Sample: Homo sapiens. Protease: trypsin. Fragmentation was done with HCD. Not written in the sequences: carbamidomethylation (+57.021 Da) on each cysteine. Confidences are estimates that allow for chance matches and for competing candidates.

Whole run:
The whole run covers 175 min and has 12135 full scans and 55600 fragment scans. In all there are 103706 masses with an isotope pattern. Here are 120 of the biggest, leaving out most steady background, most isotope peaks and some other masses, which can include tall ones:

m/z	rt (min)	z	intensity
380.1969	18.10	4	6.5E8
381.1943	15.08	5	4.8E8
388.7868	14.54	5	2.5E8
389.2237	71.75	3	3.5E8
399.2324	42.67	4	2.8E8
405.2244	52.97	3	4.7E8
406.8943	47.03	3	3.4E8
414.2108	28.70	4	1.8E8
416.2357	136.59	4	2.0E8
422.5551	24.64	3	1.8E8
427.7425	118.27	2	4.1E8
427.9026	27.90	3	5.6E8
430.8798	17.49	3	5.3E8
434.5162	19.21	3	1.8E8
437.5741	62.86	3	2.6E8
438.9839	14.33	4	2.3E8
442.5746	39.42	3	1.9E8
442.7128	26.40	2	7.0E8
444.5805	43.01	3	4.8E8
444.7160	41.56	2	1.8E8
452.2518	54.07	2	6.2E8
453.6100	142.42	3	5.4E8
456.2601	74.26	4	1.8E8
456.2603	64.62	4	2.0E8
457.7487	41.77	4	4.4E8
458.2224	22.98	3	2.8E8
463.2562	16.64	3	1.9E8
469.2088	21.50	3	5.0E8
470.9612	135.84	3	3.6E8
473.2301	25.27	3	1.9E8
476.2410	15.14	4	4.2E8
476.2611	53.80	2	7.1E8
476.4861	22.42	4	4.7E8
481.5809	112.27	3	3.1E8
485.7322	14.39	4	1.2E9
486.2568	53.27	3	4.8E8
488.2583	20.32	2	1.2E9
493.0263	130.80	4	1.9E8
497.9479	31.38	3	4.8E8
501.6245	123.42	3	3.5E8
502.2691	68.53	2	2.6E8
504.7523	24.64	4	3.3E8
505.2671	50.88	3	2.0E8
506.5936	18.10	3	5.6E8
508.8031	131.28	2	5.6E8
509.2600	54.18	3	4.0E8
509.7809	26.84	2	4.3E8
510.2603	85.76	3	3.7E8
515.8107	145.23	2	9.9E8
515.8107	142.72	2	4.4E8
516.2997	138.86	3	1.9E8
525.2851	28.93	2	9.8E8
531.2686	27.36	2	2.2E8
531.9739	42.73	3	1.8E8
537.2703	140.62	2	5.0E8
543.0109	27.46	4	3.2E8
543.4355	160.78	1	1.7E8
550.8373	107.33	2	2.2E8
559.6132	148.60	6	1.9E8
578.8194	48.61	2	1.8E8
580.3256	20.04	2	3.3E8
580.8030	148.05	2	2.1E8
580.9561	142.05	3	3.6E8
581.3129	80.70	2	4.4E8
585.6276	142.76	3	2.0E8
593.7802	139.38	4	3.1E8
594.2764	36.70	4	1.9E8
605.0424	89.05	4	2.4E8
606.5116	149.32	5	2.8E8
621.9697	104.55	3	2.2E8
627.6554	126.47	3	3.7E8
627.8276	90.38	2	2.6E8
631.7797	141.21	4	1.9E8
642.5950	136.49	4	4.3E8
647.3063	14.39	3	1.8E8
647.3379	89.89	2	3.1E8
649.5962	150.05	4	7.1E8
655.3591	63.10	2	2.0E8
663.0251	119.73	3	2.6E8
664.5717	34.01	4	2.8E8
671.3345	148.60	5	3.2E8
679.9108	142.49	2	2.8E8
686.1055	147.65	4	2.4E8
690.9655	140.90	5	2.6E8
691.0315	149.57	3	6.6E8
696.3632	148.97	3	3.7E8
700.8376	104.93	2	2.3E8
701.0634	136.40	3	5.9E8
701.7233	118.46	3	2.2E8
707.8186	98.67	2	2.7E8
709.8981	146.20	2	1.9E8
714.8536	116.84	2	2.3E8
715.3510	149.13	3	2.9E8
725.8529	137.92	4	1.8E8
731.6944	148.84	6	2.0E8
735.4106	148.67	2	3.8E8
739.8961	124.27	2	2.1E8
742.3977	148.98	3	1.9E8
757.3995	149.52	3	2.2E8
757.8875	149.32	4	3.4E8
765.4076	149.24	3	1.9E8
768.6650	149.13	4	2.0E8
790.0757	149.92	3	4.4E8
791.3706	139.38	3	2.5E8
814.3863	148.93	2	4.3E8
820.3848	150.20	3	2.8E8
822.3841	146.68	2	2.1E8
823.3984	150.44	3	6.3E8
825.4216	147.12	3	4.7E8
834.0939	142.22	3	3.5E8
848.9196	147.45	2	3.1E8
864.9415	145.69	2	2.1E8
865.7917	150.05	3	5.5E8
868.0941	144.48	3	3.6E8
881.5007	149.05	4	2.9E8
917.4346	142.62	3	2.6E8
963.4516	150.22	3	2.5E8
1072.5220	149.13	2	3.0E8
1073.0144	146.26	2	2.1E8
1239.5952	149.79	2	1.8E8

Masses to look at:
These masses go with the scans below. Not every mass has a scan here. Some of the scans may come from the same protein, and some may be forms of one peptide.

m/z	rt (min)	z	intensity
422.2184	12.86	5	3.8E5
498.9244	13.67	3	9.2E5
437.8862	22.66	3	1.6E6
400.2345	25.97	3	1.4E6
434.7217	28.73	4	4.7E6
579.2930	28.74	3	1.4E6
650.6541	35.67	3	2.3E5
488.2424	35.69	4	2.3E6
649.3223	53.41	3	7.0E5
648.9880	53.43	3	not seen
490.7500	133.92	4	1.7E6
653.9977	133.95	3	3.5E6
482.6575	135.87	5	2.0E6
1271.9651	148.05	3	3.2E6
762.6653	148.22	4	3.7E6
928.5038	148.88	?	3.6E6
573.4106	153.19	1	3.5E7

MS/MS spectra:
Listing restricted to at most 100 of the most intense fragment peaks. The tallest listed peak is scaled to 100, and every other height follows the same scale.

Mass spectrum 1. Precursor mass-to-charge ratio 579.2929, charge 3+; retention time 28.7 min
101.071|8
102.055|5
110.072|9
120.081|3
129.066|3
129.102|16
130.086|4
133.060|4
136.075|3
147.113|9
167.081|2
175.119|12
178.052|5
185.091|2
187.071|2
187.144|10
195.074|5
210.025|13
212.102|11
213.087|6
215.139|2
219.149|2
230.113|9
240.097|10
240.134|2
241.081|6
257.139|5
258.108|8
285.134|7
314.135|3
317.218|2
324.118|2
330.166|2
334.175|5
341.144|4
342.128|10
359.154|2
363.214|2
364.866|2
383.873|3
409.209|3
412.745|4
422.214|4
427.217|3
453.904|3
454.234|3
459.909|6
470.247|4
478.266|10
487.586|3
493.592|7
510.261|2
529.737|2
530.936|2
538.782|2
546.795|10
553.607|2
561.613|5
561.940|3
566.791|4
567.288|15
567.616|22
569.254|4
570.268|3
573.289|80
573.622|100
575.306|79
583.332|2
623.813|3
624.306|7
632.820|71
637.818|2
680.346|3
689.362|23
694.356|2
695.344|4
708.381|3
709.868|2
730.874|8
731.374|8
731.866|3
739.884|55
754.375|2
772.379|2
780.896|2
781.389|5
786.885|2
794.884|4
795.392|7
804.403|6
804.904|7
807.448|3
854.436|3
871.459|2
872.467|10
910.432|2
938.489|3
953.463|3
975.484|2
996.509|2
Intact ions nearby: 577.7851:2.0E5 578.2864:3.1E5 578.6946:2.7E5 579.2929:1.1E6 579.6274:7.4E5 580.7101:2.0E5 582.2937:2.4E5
Fragment assignments:
175.12,y1 +R
470.25,y4 +SHA
363.21,y6(2+) +VR
412.75,y7(2+) +V
478.27,y8(2+) +M
546.80,y9(2+) +H
575.31,y10(2+) +G
632.82,y11(2+) +D
689.36,y12(2+) +L
459.91,y12(3+)
739.88,y13(2+) +T
493.59,y13(3+)
804.40,y14(2+) +E
258.11,b2 +QE
359.15,b3 +T
566.79,y10-NH3(2+)
623.81,y11-H2O(2+)
624.31,y11-NH3(2+)
730.87,y13-H2O(2+)
731.37,y13-NH3(2+)
240.10,b2-H2O
241.08,b2-NH3
341.14,b3-H2O
342.13,b3-NH3
454.23,b4-H2O
569.25,b5-H2O
772.38,b14-H2O(2+)
101.07,a1
230.11,a2
573.29,prec-H2O(3+)
573.62,prec-NH3(3+)
187.14,int(TL-CO)
215.14,int(TL)
330.17,int(TLD)
102.06,immonium E
110.07,immonium H
804.90,y14(2+) 13C
Proposed sequence: QETLDGHMVVRSHAR - almost certain
Source protein: Neural cell adhesion molecule 1 (NCAM1, P13591)

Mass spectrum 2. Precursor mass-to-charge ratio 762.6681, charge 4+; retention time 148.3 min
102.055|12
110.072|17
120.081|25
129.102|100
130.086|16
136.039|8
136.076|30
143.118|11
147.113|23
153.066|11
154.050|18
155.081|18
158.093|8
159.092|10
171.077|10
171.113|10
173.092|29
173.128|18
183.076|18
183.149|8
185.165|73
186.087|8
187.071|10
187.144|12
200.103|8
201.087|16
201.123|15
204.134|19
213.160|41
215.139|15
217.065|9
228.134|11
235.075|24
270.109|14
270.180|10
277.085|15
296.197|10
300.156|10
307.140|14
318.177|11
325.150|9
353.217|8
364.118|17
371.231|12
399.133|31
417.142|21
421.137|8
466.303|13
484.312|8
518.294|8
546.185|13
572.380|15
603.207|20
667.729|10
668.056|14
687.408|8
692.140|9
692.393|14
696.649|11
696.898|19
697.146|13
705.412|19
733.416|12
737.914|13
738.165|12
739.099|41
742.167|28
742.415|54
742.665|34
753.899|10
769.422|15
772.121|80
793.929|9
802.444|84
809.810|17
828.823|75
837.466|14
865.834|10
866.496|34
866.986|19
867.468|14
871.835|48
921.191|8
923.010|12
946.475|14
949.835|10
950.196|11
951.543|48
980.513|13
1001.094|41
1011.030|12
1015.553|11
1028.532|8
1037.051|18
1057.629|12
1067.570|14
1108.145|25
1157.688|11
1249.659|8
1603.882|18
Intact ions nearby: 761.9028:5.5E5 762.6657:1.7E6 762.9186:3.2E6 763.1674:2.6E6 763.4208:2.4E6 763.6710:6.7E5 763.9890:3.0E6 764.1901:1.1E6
Fragment assignments:
147.11,y1 +K
204.13,y2 +G
318.18,y3 +N
1603.88,y15
802.44,y15(2+)
866.50,y16(2+) +K
951.54,y18(2+) +GL
1057.63,y20(2+) +IV
705.41,y20(3+)
1108.15,y21(2+) +T
739.10,y21(3+)
1157.69,y22(2+) +V
772.12,y22(3+)
809.81,y23(3+) +I
828.82,y24(3+) +G
871.84,y25(3+) +E
201.09,b2 +EA
129.10,y1-H2O
130.09,y1-NH3
793.93,y15-NH3(2+)
183.08,b2-H2O
270.11,b3-H2O
417.14,b4-H2O
546.19,b5-H2O
603.21,b6-H2O
102.06,a1
173.09,a2
143.12,int(GI-CO)
171.11,int(GI)
173.13,int(VT-CO)
185.17,int(IV-CO)
187.07,int(EG)
187.14,int(TI-CO)
201.12,int(VT)
213.16,int(IV)
215.14,int(TI)
217.07,int(SM(ox)-H2O)
228.13,int(LN)
235.08,int(SM(ox))
270.18,int(GIV)
277.09,int(M(ox)E)
300.16,int(EGI)
364.12,int(SM(ox)E)
371.23,int(GIVT)
421.14,int(SM(ox)EG)
136.08,immonium Y
Proposed sequence: EASM(ox)EGIVTIVGLKPETTYAVRLAALNGK - almost certain
Source protein: Neural cell adhesion molecule 1 (NCAM1, P13591)

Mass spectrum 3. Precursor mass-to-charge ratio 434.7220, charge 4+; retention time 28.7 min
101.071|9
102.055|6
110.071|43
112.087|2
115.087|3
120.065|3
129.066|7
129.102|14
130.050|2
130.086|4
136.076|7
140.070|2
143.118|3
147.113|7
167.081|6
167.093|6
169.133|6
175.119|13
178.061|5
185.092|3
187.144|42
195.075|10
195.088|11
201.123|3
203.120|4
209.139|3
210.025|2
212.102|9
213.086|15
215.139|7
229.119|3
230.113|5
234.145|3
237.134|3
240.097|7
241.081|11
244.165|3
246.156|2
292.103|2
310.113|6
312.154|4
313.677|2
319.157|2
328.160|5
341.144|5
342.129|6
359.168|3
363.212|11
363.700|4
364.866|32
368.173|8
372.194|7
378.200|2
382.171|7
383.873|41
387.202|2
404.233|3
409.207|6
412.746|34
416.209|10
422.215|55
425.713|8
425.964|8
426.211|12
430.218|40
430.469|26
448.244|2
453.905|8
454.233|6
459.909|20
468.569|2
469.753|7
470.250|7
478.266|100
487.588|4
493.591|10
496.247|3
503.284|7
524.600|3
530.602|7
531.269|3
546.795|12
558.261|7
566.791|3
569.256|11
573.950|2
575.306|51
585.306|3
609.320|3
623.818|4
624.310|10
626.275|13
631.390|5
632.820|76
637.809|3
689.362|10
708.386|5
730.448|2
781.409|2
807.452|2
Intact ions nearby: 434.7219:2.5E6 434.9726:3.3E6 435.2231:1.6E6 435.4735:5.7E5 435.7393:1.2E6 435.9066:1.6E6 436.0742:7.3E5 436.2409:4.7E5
Same neutral mass as scan 1, at another charge and at about the same time. Shared peaks include that scan's y7(2+), y8(2+), y9(2+), y10(2+), y11(2+), y12(2+), y12(3+) and y13(3+).
Fragment assignments:
175.12,y1 +R
246.16,y2 +A
470.25,y4 +SH
313.68,y5(2+) +R
363.21,y6(2+) +V
412.75,y7(2+) +V
478.27,y8(2+) +M
546.80,y9(2+) +H
364.87,y9(3+)
575.31,y10(2+) +G
383.87,y10(3+)
632.82,y11(2+) +D
422.22,y11(3+)
689.36,y12(2+) +L
459.91,y12(3+)
493.59,y13(3+) +T
609.32,y5-NH3
708.39,y6-NH3
807.45,y7-NH3
404.23,y7-NH3(2+)
469.75,y8-NH3(2+)
566.79,y10-NH3(2+)
623.82,y11-H2O(2+)
624.31,y11-NH3(2+)
240.10,b2-H2O
241.08,b2-NH3
341.14,b3-H2O
342.13,b3-NH3
454.23,b4-H2O
569.26,b5-H2O
626.28,b6-H2O
382.17,b7-H2O(2+)
101.07,a1
230.11,a2
430.22,prec-H2O(4+)
430.47,prec-NH3(4+)
167.09,int(GH-CO)
187.14,int(TL-CO)
195.09,int(GH)
201.12,int(LD-CO)
215.14,int(TL)
229.12,int(LD)
310.11,int(DGH)
368.17,int(HMV)
102.06,immonium E
110.07,immonium H
112.09,immonium R-NH3
Proposed sequence: QETLDGHMVVRSHAR - almost certain
Source protein: Neural cell adhesion molecule 1 (NCAM1, P13591)

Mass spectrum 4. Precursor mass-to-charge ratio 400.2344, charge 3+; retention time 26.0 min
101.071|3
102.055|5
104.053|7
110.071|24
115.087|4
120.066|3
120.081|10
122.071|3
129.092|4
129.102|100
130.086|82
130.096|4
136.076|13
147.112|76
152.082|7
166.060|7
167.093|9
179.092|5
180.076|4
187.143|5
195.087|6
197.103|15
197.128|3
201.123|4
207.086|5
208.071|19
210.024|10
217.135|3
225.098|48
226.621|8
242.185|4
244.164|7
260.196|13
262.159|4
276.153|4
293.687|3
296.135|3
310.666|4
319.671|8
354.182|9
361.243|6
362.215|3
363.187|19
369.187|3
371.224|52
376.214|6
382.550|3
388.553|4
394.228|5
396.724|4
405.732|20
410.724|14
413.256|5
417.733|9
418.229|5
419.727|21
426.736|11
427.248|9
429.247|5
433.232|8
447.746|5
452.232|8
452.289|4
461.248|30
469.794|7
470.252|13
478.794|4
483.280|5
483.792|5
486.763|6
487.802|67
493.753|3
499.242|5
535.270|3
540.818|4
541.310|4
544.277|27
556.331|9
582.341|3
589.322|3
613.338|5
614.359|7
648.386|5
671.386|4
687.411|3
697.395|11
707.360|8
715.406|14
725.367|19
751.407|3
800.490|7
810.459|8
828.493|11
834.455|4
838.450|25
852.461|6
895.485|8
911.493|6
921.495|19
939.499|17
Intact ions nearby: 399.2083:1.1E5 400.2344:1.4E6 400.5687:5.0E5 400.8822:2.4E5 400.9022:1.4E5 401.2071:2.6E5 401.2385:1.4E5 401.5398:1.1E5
Fragment assignments:
147.11,y1 +K
260.20,y2 +L
361.24,y3 +T
648.39,y6 +SSL
487.80,y9(2+) +ARV
556.33,y10(2+) +H
371.22,y10(3+)
225.10,b2 +SH
296.14,b3 +A
452.23,b4 +R
226.62,b4(2+)
276.15,b5(2+) +V
319.67,b6(2+) +S
725.37,b7 +S
363.19,b7(2+)
838.45,b8 +L
419.73,b8(2+)
939.50,b9 +T
470.25,b9(2+)
129.10,y1-H2O
130.09,y1-NH3
242.19,y2-H2O
478.79,y9-H2O(2+)
207.09,b2-H2O
310.67,b6-H2O(2+)
707.36,b7-H2O
354.18,b7-H2O(2+)
410.72,b8-H2O(2+)
921.50,b9-H2O
461.25,b9-H2O(2+)
197.10,a2
810.46,a8
394.23,prec-H2O(3+)
201.12,int(SL)
110.07,immonium H
Proposed sequence: SHARVSSLTLK - almost certain
Source protein: Neural cell adhesion molecule 1 (NCAM1, P13591)

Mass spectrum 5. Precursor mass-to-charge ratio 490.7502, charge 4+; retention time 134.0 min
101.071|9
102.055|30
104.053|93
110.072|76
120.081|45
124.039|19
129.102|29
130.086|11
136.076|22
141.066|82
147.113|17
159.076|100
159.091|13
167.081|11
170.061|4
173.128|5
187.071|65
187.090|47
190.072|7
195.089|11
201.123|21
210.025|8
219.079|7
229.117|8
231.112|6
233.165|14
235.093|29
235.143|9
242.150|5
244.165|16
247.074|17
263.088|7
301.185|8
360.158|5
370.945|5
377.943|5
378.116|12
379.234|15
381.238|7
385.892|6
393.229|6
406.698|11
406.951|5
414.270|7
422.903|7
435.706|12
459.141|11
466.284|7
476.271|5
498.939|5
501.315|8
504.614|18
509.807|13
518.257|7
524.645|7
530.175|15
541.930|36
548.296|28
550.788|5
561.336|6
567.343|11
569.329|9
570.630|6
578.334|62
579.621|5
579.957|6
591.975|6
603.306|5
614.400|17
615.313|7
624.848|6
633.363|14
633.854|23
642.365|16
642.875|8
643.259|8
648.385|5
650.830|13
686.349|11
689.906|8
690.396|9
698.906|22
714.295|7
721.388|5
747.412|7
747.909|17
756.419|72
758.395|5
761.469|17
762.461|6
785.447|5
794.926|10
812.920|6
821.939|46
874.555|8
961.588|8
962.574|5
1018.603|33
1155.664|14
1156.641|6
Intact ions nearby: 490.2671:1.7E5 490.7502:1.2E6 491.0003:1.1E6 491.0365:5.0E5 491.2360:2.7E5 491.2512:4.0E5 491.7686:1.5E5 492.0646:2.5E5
Fragment assignments:
147.11,y1 +K
244.17,y2 +P
501.32,y4 +RT
614.40,y5 +L
761.47,y6 +F
381.24,y6(2+)
874.56,y7 +L
961.59,y8 +S
1018.60,y9 +G
509.81,y9(2+)
1155.66,y10 +H
578.33,y10(2+)
385.89,y10(3+)
642.37,y11(2+) +Q
698.91,y12(2+) +L
756.42,y13(2+) +D
504.61,y13(3+)
821.94,y14(2+) +M
548.30,y14(3+)
591.98,y15(3+) +M
187.07,b2 +GE
129.10,y1-H2O
130.09,y1-NH3
569.33,y10-H2O(2+)
633.36,y11-H2O(2+)
633.85,y11-NH3(2+)
689.91,y12-H2O(2+)
690.40,y12-NH3(2+)
747.41,y13-H2O(2+)
747.91,y13-NH3(2+)
159.08,a2
173.13,int(SL-CO)
195.09,int(HG)
201.12,int(SL)
219.08,int(MD-CO)
229.12,int(DL)
235.09,int(MM-CO)
242.15,int(LQ)
247.07,int(MD)
263.09,int(MM)
360.16,int(MDL)
378.12,int(MMD)
101.07,immonium Q
102.06,immonium E
104.05,immonium M
110.07,immonium H
120.08,immonium F
Proposed sequence: GEMMDLQHGSLFLRTPK - almost certain
Source protein: L-lactate dehydrogenase A chain (LDHA, P00338)

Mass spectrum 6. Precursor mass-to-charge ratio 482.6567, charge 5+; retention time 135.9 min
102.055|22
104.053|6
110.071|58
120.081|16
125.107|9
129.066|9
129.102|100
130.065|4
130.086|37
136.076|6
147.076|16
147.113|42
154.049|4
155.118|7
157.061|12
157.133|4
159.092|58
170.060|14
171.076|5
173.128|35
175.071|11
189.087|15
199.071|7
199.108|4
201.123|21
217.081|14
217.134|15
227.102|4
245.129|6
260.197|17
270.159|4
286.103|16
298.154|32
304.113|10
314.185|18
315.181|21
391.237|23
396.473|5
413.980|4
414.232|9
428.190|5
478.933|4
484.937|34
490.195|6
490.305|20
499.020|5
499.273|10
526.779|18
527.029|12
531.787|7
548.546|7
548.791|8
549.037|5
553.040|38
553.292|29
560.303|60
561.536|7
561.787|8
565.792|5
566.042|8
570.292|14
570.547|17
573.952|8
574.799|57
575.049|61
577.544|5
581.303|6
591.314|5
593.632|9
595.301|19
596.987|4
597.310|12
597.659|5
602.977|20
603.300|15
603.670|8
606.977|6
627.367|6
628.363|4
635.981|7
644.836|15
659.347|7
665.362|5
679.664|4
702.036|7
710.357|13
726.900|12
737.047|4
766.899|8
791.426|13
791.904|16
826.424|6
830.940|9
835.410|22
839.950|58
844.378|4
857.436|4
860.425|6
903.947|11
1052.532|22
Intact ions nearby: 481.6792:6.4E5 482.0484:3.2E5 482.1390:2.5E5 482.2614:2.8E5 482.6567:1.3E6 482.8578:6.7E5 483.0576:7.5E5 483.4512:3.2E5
Fragment assignments:
147.11,y1 +K
260.20,y2 +L
391.24,y3 +M
490.31,y4 +V
627.37,y5 +H
314.19,y5(2+)
726.90,y13(2+)
484.94,y13(3+)
791.43,y14(2+) +E
839.95,y15(2+) +P
560.30,y15(3+)
737.05,y19(3+)
201.12,b2 +LS
129.10,y1-H2O
130.09,y1-NH3
830.94,y15-H2O(2+)
1052.53,b9-H2O
526.78,b9-H2O(2+)
173.13,a2
286.10,int(SSE-H2O)
304.11,int(SSE)
490.20,int(SSEW)
102.06,immonium E
104.05,immonium M
110.07,immonium H
159.09,immonium W
Proposed sequence: LSSEWKPEIRLPSGSDHVMLK - highly likely
Source protein: Neural cell adhesion molecule 1 (NCAM1, P13591)

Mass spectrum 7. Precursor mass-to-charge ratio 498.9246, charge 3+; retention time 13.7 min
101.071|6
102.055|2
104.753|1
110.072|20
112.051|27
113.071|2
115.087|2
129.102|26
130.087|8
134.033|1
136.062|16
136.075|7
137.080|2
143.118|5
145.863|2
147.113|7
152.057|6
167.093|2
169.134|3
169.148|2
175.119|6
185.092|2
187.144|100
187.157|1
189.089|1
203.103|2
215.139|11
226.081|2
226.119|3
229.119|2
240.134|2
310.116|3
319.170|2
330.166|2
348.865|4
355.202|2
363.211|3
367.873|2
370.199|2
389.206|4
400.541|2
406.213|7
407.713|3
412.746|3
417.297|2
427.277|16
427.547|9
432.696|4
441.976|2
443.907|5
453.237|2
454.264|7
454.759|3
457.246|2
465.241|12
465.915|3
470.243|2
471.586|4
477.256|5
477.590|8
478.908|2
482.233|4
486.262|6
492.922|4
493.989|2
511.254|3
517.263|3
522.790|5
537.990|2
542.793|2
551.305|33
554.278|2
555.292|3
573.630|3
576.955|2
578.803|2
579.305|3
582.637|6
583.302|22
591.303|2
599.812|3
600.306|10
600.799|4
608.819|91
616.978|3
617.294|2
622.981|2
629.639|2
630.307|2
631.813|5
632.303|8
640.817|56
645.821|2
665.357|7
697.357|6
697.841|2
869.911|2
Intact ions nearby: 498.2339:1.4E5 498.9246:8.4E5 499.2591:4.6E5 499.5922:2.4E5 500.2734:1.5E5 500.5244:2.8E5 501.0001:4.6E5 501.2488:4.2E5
Compared with scan 1, this peptide measures about 241.10 Da lighter. Shared peaks include that scan's y1, y4, y6(2+) and y7(2+).
Fragment assignments:
175.12,y1 +R
470.24,y4 +SHA
363.21,y6(2+) +VR
412.75,y7(2+) +V
486.26,y8(2+) +M(ox)
583.30,y10(2+) +GH
389.21,y10(3+)
640.82,y11(2+) +D
427.55,y11(3+)
697.36,y12(2+) +L
465.24,y12(3+)
215.14,b2 +TL
330.17,b3 +D
454.26,y8-CH4SO(2+)
477.26,y8-H2O(2+)
551.31,y10-CH4SO(2+)
608.82,y11-CH4SO(2+)
631.81,y11-H2O(2+)
632.30,y11-NH3(2+)
665.36,y12-CH4SO(2+)
187.14,a2
477.59,prec-CH4SO(3+)
492.92,prec-H2O(3+)
310.12,int(DGH)
110.07,immonium H
Proposed sequence: TLDGHM(ox)VVRSHAR - almost certain
Source protein: Neural cell adhesion molecule 1 (NCAM1, P13591)

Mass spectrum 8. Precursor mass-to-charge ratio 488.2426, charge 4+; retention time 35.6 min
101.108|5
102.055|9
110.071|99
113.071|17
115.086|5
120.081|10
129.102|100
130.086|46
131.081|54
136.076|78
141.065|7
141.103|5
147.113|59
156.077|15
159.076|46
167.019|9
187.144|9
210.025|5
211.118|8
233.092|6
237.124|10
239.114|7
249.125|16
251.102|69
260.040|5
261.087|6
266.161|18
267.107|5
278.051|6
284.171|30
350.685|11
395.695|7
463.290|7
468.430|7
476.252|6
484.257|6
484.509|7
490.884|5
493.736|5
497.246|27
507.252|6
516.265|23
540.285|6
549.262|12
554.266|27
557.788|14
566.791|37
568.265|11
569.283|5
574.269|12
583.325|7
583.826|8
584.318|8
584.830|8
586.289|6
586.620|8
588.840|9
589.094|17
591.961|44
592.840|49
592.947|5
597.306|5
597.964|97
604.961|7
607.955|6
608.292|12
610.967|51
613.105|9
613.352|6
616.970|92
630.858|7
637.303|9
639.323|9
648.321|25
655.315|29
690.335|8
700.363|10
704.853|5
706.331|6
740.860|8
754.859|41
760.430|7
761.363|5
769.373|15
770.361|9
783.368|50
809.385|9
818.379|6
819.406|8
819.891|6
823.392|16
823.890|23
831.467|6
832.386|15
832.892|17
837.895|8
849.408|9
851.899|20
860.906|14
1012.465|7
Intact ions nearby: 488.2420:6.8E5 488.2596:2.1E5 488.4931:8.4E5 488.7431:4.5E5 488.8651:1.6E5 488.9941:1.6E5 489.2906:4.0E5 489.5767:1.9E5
Fragment assignments:
147.11,y1 +K
284.17,y2 +H
583.33,y5 +GLE
516.27,y8(2+) +YRE
566.79,y9(2+) +T
648.32,y10(2+) +Y
597.96,y15(3+)
616.97,y16(3+) +G
159.08,b2 +TG
540.29,b6
655.32,b7 +D
818.38,b8 +Y
769.37,b14(2+)
129.10,y1-H2O
130.09,y1-NH3
266.16,y2-H2O
557.79,y9-H2O(2+)
639.32,y10-H2O(2+)
141.07,b2-H2O
637.30,b7-H2O
131.08,a2
239.11,int(EH-CO)
267.11,int(EH)
497.25,int(PRAGD)
101.11,immonium K
102.06,immonium E
110.07,immonium H
136.08,immonium Y
Proposed sequence: TGPRAGDYTYREGLEHK - almost certain
Source protein: Zinc finger CCCH domain-containing protein 7B (ZC3H7B, Q9UGR2)

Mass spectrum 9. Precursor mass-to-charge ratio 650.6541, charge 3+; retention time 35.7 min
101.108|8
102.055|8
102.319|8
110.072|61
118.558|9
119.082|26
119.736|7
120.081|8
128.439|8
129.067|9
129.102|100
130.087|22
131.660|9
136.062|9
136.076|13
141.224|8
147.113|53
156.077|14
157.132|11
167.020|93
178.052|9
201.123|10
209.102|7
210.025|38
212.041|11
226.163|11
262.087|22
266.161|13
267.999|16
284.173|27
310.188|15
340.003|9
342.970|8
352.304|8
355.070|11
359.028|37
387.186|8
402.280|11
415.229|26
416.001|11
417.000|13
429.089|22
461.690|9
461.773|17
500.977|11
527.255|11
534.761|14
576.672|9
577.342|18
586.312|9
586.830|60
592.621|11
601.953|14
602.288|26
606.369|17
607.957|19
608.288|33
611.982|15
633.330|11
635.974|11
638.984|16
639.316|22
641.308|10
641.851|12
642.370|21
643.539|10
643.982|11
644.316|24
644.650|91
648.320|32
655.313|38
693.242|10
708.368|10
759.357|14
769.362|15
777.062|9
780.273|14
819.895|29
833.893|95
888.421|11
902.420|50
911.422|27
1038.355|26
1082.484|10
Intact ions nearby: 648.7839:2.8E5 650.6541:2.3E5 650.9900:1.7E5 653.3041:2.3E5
Same neutral mass as scan 8, in a different charge state and at about the same time. Recurring here: that scan's b7, b14(2+), y1, y2 and y10(2+).
Fragment assignments:
147.11,y1 +K
284.17,y2 +H
648.32,y10(2+)
655.31,b7
1082.48,b10 +YTY
769.36,b14(2+)
833.89,b15(2+) +E
902.42,b16(2+) +H
129.10,y1-H2O
130.09,y1-NH3
266.16,y2-H2O
639.32,y10-H2O(2+)
644.65,prec-H2O(3+)
101.11,immonium K
102.06,immonium E
110.07,immonium H
136.08,immonium Y
Proposed sequence: TGPRAGDYTYREGLEHK - highly likely
Source protein: Zinc finger CCCH domain-containing protein 7B (ZC3H7B, Q9UGR2)

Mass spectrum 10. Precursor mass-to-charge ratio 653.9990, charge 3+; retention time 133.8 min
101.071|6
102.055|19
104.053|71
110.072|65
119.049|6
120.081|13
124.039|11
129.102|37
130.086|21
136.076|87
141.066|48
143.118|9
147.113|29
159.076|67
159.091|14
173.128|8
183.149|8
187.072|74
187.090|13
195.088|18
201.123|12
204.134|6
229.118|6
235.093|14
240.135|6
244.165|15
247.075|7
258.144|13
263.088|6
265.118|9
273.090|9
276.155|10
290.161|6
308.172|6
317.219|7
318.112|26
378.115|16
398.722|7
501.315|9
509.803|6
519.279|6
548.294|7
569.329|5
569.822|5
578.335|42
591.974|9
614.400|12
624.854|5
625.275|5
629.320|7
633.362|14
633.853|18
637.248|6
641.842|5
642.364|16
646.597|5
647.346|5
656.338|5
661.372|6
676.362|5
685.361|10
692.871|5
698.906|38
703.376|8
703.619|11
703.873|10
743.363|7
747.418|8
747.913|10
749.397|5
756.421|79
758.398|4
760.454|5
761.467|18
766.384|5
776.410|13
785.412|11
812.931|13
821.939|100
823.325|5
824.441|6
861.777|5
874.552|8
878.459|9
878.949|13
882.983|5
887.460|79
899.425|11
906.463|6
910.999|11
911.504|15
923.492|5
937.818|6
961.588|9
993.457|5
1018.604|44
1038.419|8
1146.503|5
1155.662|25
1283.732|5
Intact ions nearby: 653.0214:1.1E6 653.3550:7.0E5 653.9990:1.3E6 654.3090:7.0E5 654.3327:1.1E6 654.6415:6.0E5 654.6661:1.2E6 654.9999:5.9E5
Same neutral mass as scan 5, in a different charge state and at about the same time. Shared peaks include that scan's y10, y10(2+), y11(2+), y12(2+), y13(2+), y14(2+), y14(3+) and y15(3+).
Fragment assignments:
147.11,y1 +K
244.17,y2 +P
501.32,y4 +RT
614.40,y5 +L
761.47,y6 +F
874.55,y7 +L
961.59,y8 +S
1018.60,y9 +G
509.80,y9(2+)
1155.66,y10 +H
578.34,y10(2+)
1283.73,y11 +Q
642.36,y11(2+)
698.91,y12(2+) +L
756.42,y13(2+) +D
821.94,y14(2+) +M
548.29,y14(3+)
887.46,y15(2+) +M
591.97,y15(3+)
187.07,b2 +GE
318.11,b3 +M
129.10,y1-H2O
130.09,y1-NH3
569.33,y10-H2O(2+)
569.82,y10-NH3(2+)
633.36,y11-H2O(2+)
633.85,y11-NH3(2+)
747.42,y13-H2O(2+)
747.91,y13-NH3(2+)
812.93,y14-H2O(2+)
878.46,y15-H2O(2+)
878.95,y15-NH3(2+)
159.08,a2
173.13,int(SL-CO)
195.09,int(HG)
201.12,int(SL)
229.12,int(DL)
235.09,int(MM-CO)
240.14,int(GSL-H2O)
247.08,int(MD)
258.14,int(GSL)
263.09,int(MM)
378.12,int(MMD)
101.07,immonium Q
102.06,immonium E
104.05,immonium M
110.07,immonium H
120.08,immonium F
Proposed sequence: GEMMDLQHGSLFLRTPK - almost certain
Source protein: L-lactate dehydrogenase A chain (LDHA, P00338)

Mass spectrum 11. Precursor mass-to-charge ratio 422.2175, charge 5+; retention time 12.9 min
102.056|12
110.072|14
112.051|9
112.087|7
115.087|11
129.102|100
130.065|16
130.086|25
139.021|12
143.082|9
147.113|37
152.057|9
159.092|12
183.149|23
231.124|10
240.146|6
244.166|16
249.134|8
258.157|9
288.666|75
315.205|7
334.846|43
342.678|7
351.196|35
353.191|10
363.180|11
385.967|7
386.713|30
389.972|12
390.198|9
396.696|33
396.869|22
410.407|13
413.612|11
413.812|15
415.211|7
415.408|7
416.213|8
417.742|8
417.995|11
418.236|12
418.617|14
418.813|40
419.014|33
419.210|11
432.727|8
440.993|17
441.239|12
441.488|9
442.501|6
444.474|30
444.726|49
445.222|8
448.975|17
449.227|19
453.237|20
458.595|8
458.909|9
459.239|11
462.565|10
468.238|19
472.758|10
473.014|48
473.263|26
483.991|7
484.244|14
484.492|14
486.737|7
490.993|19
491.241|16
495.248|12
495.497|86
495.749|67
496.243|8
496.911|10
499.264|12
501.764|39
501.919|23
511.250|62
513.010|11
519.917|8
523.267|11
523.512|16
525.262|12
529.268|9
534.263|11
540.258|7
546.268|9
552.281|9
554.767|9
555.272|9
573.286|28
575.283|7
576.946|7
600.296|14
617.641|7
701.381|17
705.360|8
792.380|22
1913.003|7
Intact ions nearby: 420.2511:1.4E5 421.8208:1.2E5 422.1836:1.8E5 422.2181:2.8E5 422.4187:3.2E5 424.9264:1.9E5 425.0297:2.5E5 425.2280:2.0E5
Fragment assignments:
147.11,y1 +K
705.36,y6
792.38,y7 +S
396.70,y7(2+)
453.24,y8(2+) +I
501.76,y9(2+) +P
334.85,y9(3+)
552.28,y10(2+) +T
496.91,b15(3+)
129.10,y1-H2O
130.09,y1-NH3
444.73,y8-NH3(2+)
249.13,b2-NH3
363.18,b3-H2O
353.19,a3
418.62,prec-NH3(5+)
102.06,immonium E
110.07,immonium H
112.09,immonium R-NH3
Proposed sequence: KHN(deam)PGKPGEGTPISSREGEK isolated at M+1 - more likely than not
Source protein: Zinc finger CCCH domain-containing protein 7B (ZC3H7B, Q9UGR2), if the peptide is right

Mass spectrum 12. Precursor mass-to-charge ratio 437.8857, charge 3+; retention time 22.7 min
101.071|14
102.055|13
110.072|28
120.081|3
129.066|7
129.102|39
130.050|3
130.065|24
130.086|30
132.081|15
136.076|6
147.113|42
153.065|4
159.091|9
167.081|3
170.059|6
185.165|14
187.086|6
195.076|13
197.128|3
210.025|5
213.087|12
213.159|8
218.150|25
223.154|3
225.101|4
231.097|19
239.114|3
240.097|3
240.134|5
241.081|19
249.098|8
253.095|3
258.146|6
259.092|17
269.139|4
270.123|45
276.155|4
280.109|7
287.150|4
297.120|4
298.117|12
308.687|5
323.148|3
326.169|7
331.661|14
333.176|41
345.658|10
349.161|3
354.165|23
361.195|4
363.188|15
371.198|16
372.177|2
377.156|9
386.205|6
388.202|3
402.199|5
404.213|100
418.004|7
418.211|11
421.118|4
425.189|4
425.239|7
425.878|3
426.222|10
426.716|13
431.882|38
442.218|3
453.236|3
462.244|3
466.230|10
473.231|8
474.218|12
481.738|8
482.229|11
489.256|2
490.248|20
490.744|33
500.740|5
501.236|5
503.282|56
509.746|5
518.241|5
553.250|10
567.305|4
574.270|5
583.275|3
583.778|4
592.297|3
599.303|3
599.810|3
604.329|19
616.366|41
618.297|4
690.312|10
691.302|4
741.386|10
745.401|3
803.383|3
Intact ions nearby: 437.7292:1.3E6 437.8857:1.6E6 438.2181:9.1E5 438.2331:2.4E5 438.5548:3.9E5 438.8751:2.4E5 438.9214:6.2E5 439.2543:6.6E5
Fragment assignments:
147.11,y1 +K
276.16,y2 +E
363.19,y3 +S
604.33,y5 +IQ
741.39,y6 +H
371.20,y6(2+)
333.18,y8(3+) +QQ
592.30,y9(2+) +W
583.28,b9(2+)
129.10,y1-H2O
130.09,y1-NH3
258.15,y2-H2O
473.23,y4-H2O
474.22,y4-NH3
426.22,y7-H2O(2+)
426.72,y7-NH3(2+)
490.25,y8-H2O(2+)
490.74,y8-NH3(2+)
583.78,y9-NH3(2+)
298.12,b2-NH3
425.19,b3-H2O
553.25,b4-H2O
690.31,b5-H2O
345.66,b5-H2O(2+)
402.20,b6-H2O(2+)
466.23,b7-H2O(2+)
509.75,b8-H2O(2+)
574.27,b9-H2O(2+)
101.07,a1
287.15,a2
431.88,prec-H2O(3+)
102.06,immonium E
110.07,immonium H
159.09,immonium W
Proposed sequence: QWQQHIQSEK - almost certain
Source protein: Zinc finger CCCH domain-containing protein 7B (ZC3H7B, Q9UGR2)

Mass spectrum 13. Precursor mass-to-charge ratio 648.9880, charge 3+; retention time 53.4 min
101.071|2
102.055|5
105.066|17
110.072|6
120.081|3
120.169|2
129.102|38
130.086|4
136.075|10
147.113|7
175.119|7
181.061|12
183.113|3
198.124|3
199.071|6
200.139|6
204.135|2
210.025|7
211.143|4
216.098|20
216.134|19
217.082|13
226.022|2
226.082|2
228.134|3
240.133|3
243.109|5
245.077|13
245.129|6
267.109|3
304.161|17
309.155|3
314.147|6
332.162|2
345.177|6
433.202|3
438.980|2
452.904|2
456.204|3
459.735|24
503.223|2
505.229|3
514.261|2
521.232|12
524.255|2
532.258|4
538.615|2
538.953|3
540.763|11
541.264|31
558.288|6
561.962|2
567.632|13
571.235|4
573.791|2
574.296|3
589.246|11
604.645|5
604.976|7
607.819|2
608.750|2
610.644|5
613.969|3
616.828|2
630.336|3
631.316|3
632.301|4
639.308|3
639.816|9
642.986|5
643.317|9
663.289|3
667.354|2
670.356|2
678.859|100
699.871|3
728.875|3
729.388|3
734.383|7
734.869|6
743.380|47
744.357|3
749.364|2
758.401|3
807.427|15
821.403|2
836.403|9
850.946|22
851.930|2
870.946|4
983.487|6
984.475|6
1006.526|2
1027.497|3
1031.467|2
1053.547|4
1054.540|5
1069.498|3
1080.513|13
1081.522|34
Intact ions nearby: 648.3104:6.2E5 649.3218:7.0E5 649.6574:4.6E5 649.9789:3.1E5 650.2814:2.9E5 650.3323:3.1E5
Fragment assignments:
175.12,y1 +R
304.16,y2 +E
433.20,y3 +E
663.29,y5 +TE
459.74,y7(2+) +VR
524.26,y8(2+) +E
573.79,y9(2+) +V
630.34,y10(2+) +I
678.86,y11(2+) +P
743.38,y12(2+) +E
807.43,y13(2+) +K
850.95,y14(2+) +S
567.63,y14(3+)
610.64,y15(3+) +E
245.08,b2 +DE
589.25,b5 +SKE
1027.50,b9
821.40,b14(2+)
734.38,y12-H2O(2+)
734.87,y12-NH3(2+)
571.24,b5-H2O
217.08,a2
642.99,prec-H2O(3+)
643.32,prec-NH3(3+)
198.12,int(SK-H2O)
211.14,int(PI)
216.13,int(SK)
345.18,int(ESK)
102.06,immonium E
574.30,y9(2+) 13C
Proposed sequence: DESKEPIVEVRTEEER - almost certain
Source protein: Neural cell adhesion molecule 1 (NCAM1, P13591)

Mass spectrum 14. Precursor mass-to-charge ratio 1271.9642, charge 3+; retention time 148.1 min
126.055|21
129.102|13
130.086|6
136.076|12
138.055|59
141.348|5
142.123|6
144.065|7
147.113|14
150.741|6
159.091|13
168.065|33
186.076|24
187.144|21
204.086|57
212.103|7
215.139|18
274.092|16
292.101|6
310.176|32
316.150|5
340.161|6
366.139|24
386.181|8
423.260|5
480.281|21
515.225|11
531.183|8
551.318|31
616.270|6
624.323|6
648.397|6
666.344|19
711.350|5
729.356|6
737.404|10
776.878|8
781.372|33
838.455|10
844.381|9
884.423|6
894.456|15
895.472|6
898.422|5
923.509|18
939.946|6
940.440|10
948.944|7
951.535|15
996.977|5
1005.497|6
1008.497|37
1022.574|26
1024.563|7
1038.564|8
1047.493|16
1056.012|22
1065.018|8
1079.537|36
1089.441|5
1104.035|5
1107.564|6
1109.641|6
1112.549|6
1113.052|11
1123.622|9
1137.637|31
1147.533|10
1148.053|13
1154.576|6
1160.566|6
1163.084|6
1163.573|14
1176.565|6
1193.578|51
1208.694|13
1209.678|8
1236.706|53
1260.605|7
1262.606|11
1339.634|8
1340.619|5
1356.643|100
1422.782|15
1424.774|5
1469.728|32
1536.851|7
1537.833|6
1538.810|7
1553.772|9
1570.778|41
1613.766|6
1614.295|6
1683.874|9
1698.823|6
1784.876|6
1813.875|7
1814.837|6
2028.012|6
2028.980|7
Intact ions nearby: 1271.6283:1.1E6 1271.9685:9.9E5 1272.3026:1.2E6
Fragment assignments:
147.11,y1 +K
310.18,y2 +Y
423.26,y3 +I
480.28,y4 +G
551.32,y5 +A
666.34,y6 +D
781.37,y7 +D
894.46,y8 +I
1008.50,y9 +N
1079.54,y10 +A
1193.58,y11 +N
1356.64,y12 +Y
1469.73,y13 +I
1570.78,y14 +T
215.14,b2 +LT
838.46,b7
951.54,b8 +I
1038.56,b9 +S
1137.64,b10 +V
1236.71,b11 +V
1422.78,b12 +W
1065.02,b19(2+)
129.10,y1-H2O
130.09,y1-NH3
776.88,y14-H2O(2+)
2028.98,y19-NH3
1056.01,b19-H2O(2+)
1112.55,b20-H2O(2+)
1113.05,b20-NH3(2+)
1163.08,b21-H2O(2+)
1163.57,b21-NH3(2+)
187.14,a2
1109.64,a10
212.10,int(PN)
340.16,int(PNQ)
515.23,int(VWND)
531.18,int(WNDD)
624.32,int(PNQQR)
737.40,int(PNQQRI)
136.08,immonium Y
159.09,immonium W
Proposed sequence: LTPNQQRISVVWNDDSSSTLTIYNANIDDAGIYK isolated at M+2 - almost certain
Source protein: Neural cell adhesion molecule 1 (NCAM1, P13591)

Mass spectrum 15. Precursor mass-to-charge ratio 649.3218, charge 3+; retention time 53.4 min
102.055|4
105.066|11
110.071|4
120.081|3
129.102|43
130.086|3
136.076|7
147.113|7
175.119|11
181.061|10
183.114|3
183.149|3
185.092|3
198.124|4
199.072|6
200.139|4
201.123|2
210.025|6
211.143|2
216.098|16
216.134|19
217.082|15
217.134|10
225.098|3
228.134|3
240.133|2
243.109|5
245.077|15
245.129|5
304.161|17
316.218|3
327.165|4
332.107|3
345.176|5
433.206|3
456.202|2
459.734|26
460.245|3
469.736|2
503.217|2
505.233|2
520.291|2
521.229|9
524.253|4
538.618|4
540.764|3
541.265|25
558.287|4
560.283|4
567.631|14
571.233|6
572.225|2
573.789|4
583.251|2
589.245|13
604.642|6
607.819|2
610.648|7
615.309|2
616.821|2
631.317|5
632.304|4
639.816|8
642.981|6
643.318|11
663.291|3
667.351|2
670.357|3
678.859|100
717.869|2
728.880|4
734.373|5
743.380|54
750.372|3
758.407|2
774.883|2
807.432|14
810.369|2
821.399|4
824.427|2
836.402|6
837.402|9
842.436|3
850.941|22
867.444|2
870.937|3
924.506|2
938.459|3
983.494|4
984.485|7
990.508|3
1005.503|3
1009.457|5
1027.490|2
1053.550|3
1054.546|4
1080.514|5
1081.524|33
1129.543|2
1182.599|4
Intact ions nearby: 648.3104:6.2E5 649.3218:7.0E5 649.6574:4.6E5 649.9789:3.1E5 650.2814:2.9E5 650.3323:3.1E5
Fragment assignments:
175.12,y1 +R
304.16,y2 +E
433.21,y3 +E
663.29,y5 +TE
459.73,y7(2+) +VR
524.25,y8(2+) +E
573.79,y9(2+) +V
678.86,y11(2+) +PI
743.38,y12(2+) +E
807.43,y13(2+) +K
538.62,y13(3+)
850.94,y14(2+) +S
567.63,y14(3+)
610.65,y15(3+) +E
245.08,b2 +DE
332.11,b3 +S
589.25,b5 +KE
1027.49,b9
821.40,b14(2+)
1129.54,y9-NH3
734.37,y12-H2O(2+)
842.44,y14-NH3(2+)
571.23,b5-H2O
572.23,b5-NH3
217.08,a2
642.98,prec-H2O(3+)
643.32,prec-NH3(3+)
183.15,int(PI-CO)
198.12,int(SK-H2O)
211.14,int(PI)
216.13,int(SK)
327.17,int(ESK-H2O)
345.18,int(ESK)
102.06,immonium E
Proposed sequence: DESKEPIVEVRTEEER isolated at M+1 - almost certain
Source protein: Neural cell adhesion molecule 1 (NCAM1, P13591)

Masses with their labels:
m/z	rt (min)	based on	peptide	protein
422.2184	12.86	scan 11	KHN(deam)PGKPGEGTPISSREGEK isolated at M+1 (uncertain)	ZC3H7B, if the peptide is right
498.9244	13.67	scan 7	TLDGHM(ox)VVRSHAR	NCAM1
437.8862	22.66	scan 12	QWQQHIQSEK	ZC3H7B
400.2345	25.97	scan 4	SHARVSSLTLK	NCAM1
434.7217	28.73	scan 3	QETLDGHMVVRSHAR	NCAM1
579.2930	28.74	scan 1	QETLDGHMVVRSHAR	NCAM1
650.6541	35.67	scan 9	TGPRAGDYTYREGLEHK	ZC3H7B
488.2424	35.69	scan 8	TGPRAGDYTYREGLEHK	ZC3H7B
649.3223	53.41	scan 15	DESKEPIVEVRTEEER isolated at M+1	NCAM1
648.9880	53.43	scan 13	DESKEPIVEVRTEEER	NCAM1
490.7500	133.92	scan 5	GEMMDLQHGSLFLRTPK	LDHA
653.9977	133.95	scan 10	GEMMDLQHGSLFLRTPK	LDHA
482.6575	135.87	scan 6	LSSEWKPEIRLPSGSDHVMLK	NCAM1
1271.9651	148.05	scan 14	LTPNQQRISVVWNDDSSSTLTIYNANIDDAGIYK isolated at M+2	NCAM1
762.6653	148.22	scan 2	EASM(ox)EGIVTIVGLKPETTYAVRLAALNGK	NCAM1
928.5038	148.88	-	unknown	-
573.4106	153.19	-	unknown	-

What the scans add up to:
- Scans 1, 2, 3, 4, 6, 7, 13, 14 and 15: 7 peptides of Neural cell adhesion molecule 1 (NCAM1, P13591). These scans cover residues 62-95, 362-383, 564-592, 652-672 and 782-797 of its 858 residues.
- Scans 8, 9 and 12: 2 peptides of Zinc finger CCCH domain-containing protein 7B (ZC3H7B, Q9UGR2). These scans cover residues 432-448 and 856-865 of its 977 residues. Scan 11 may belong here too.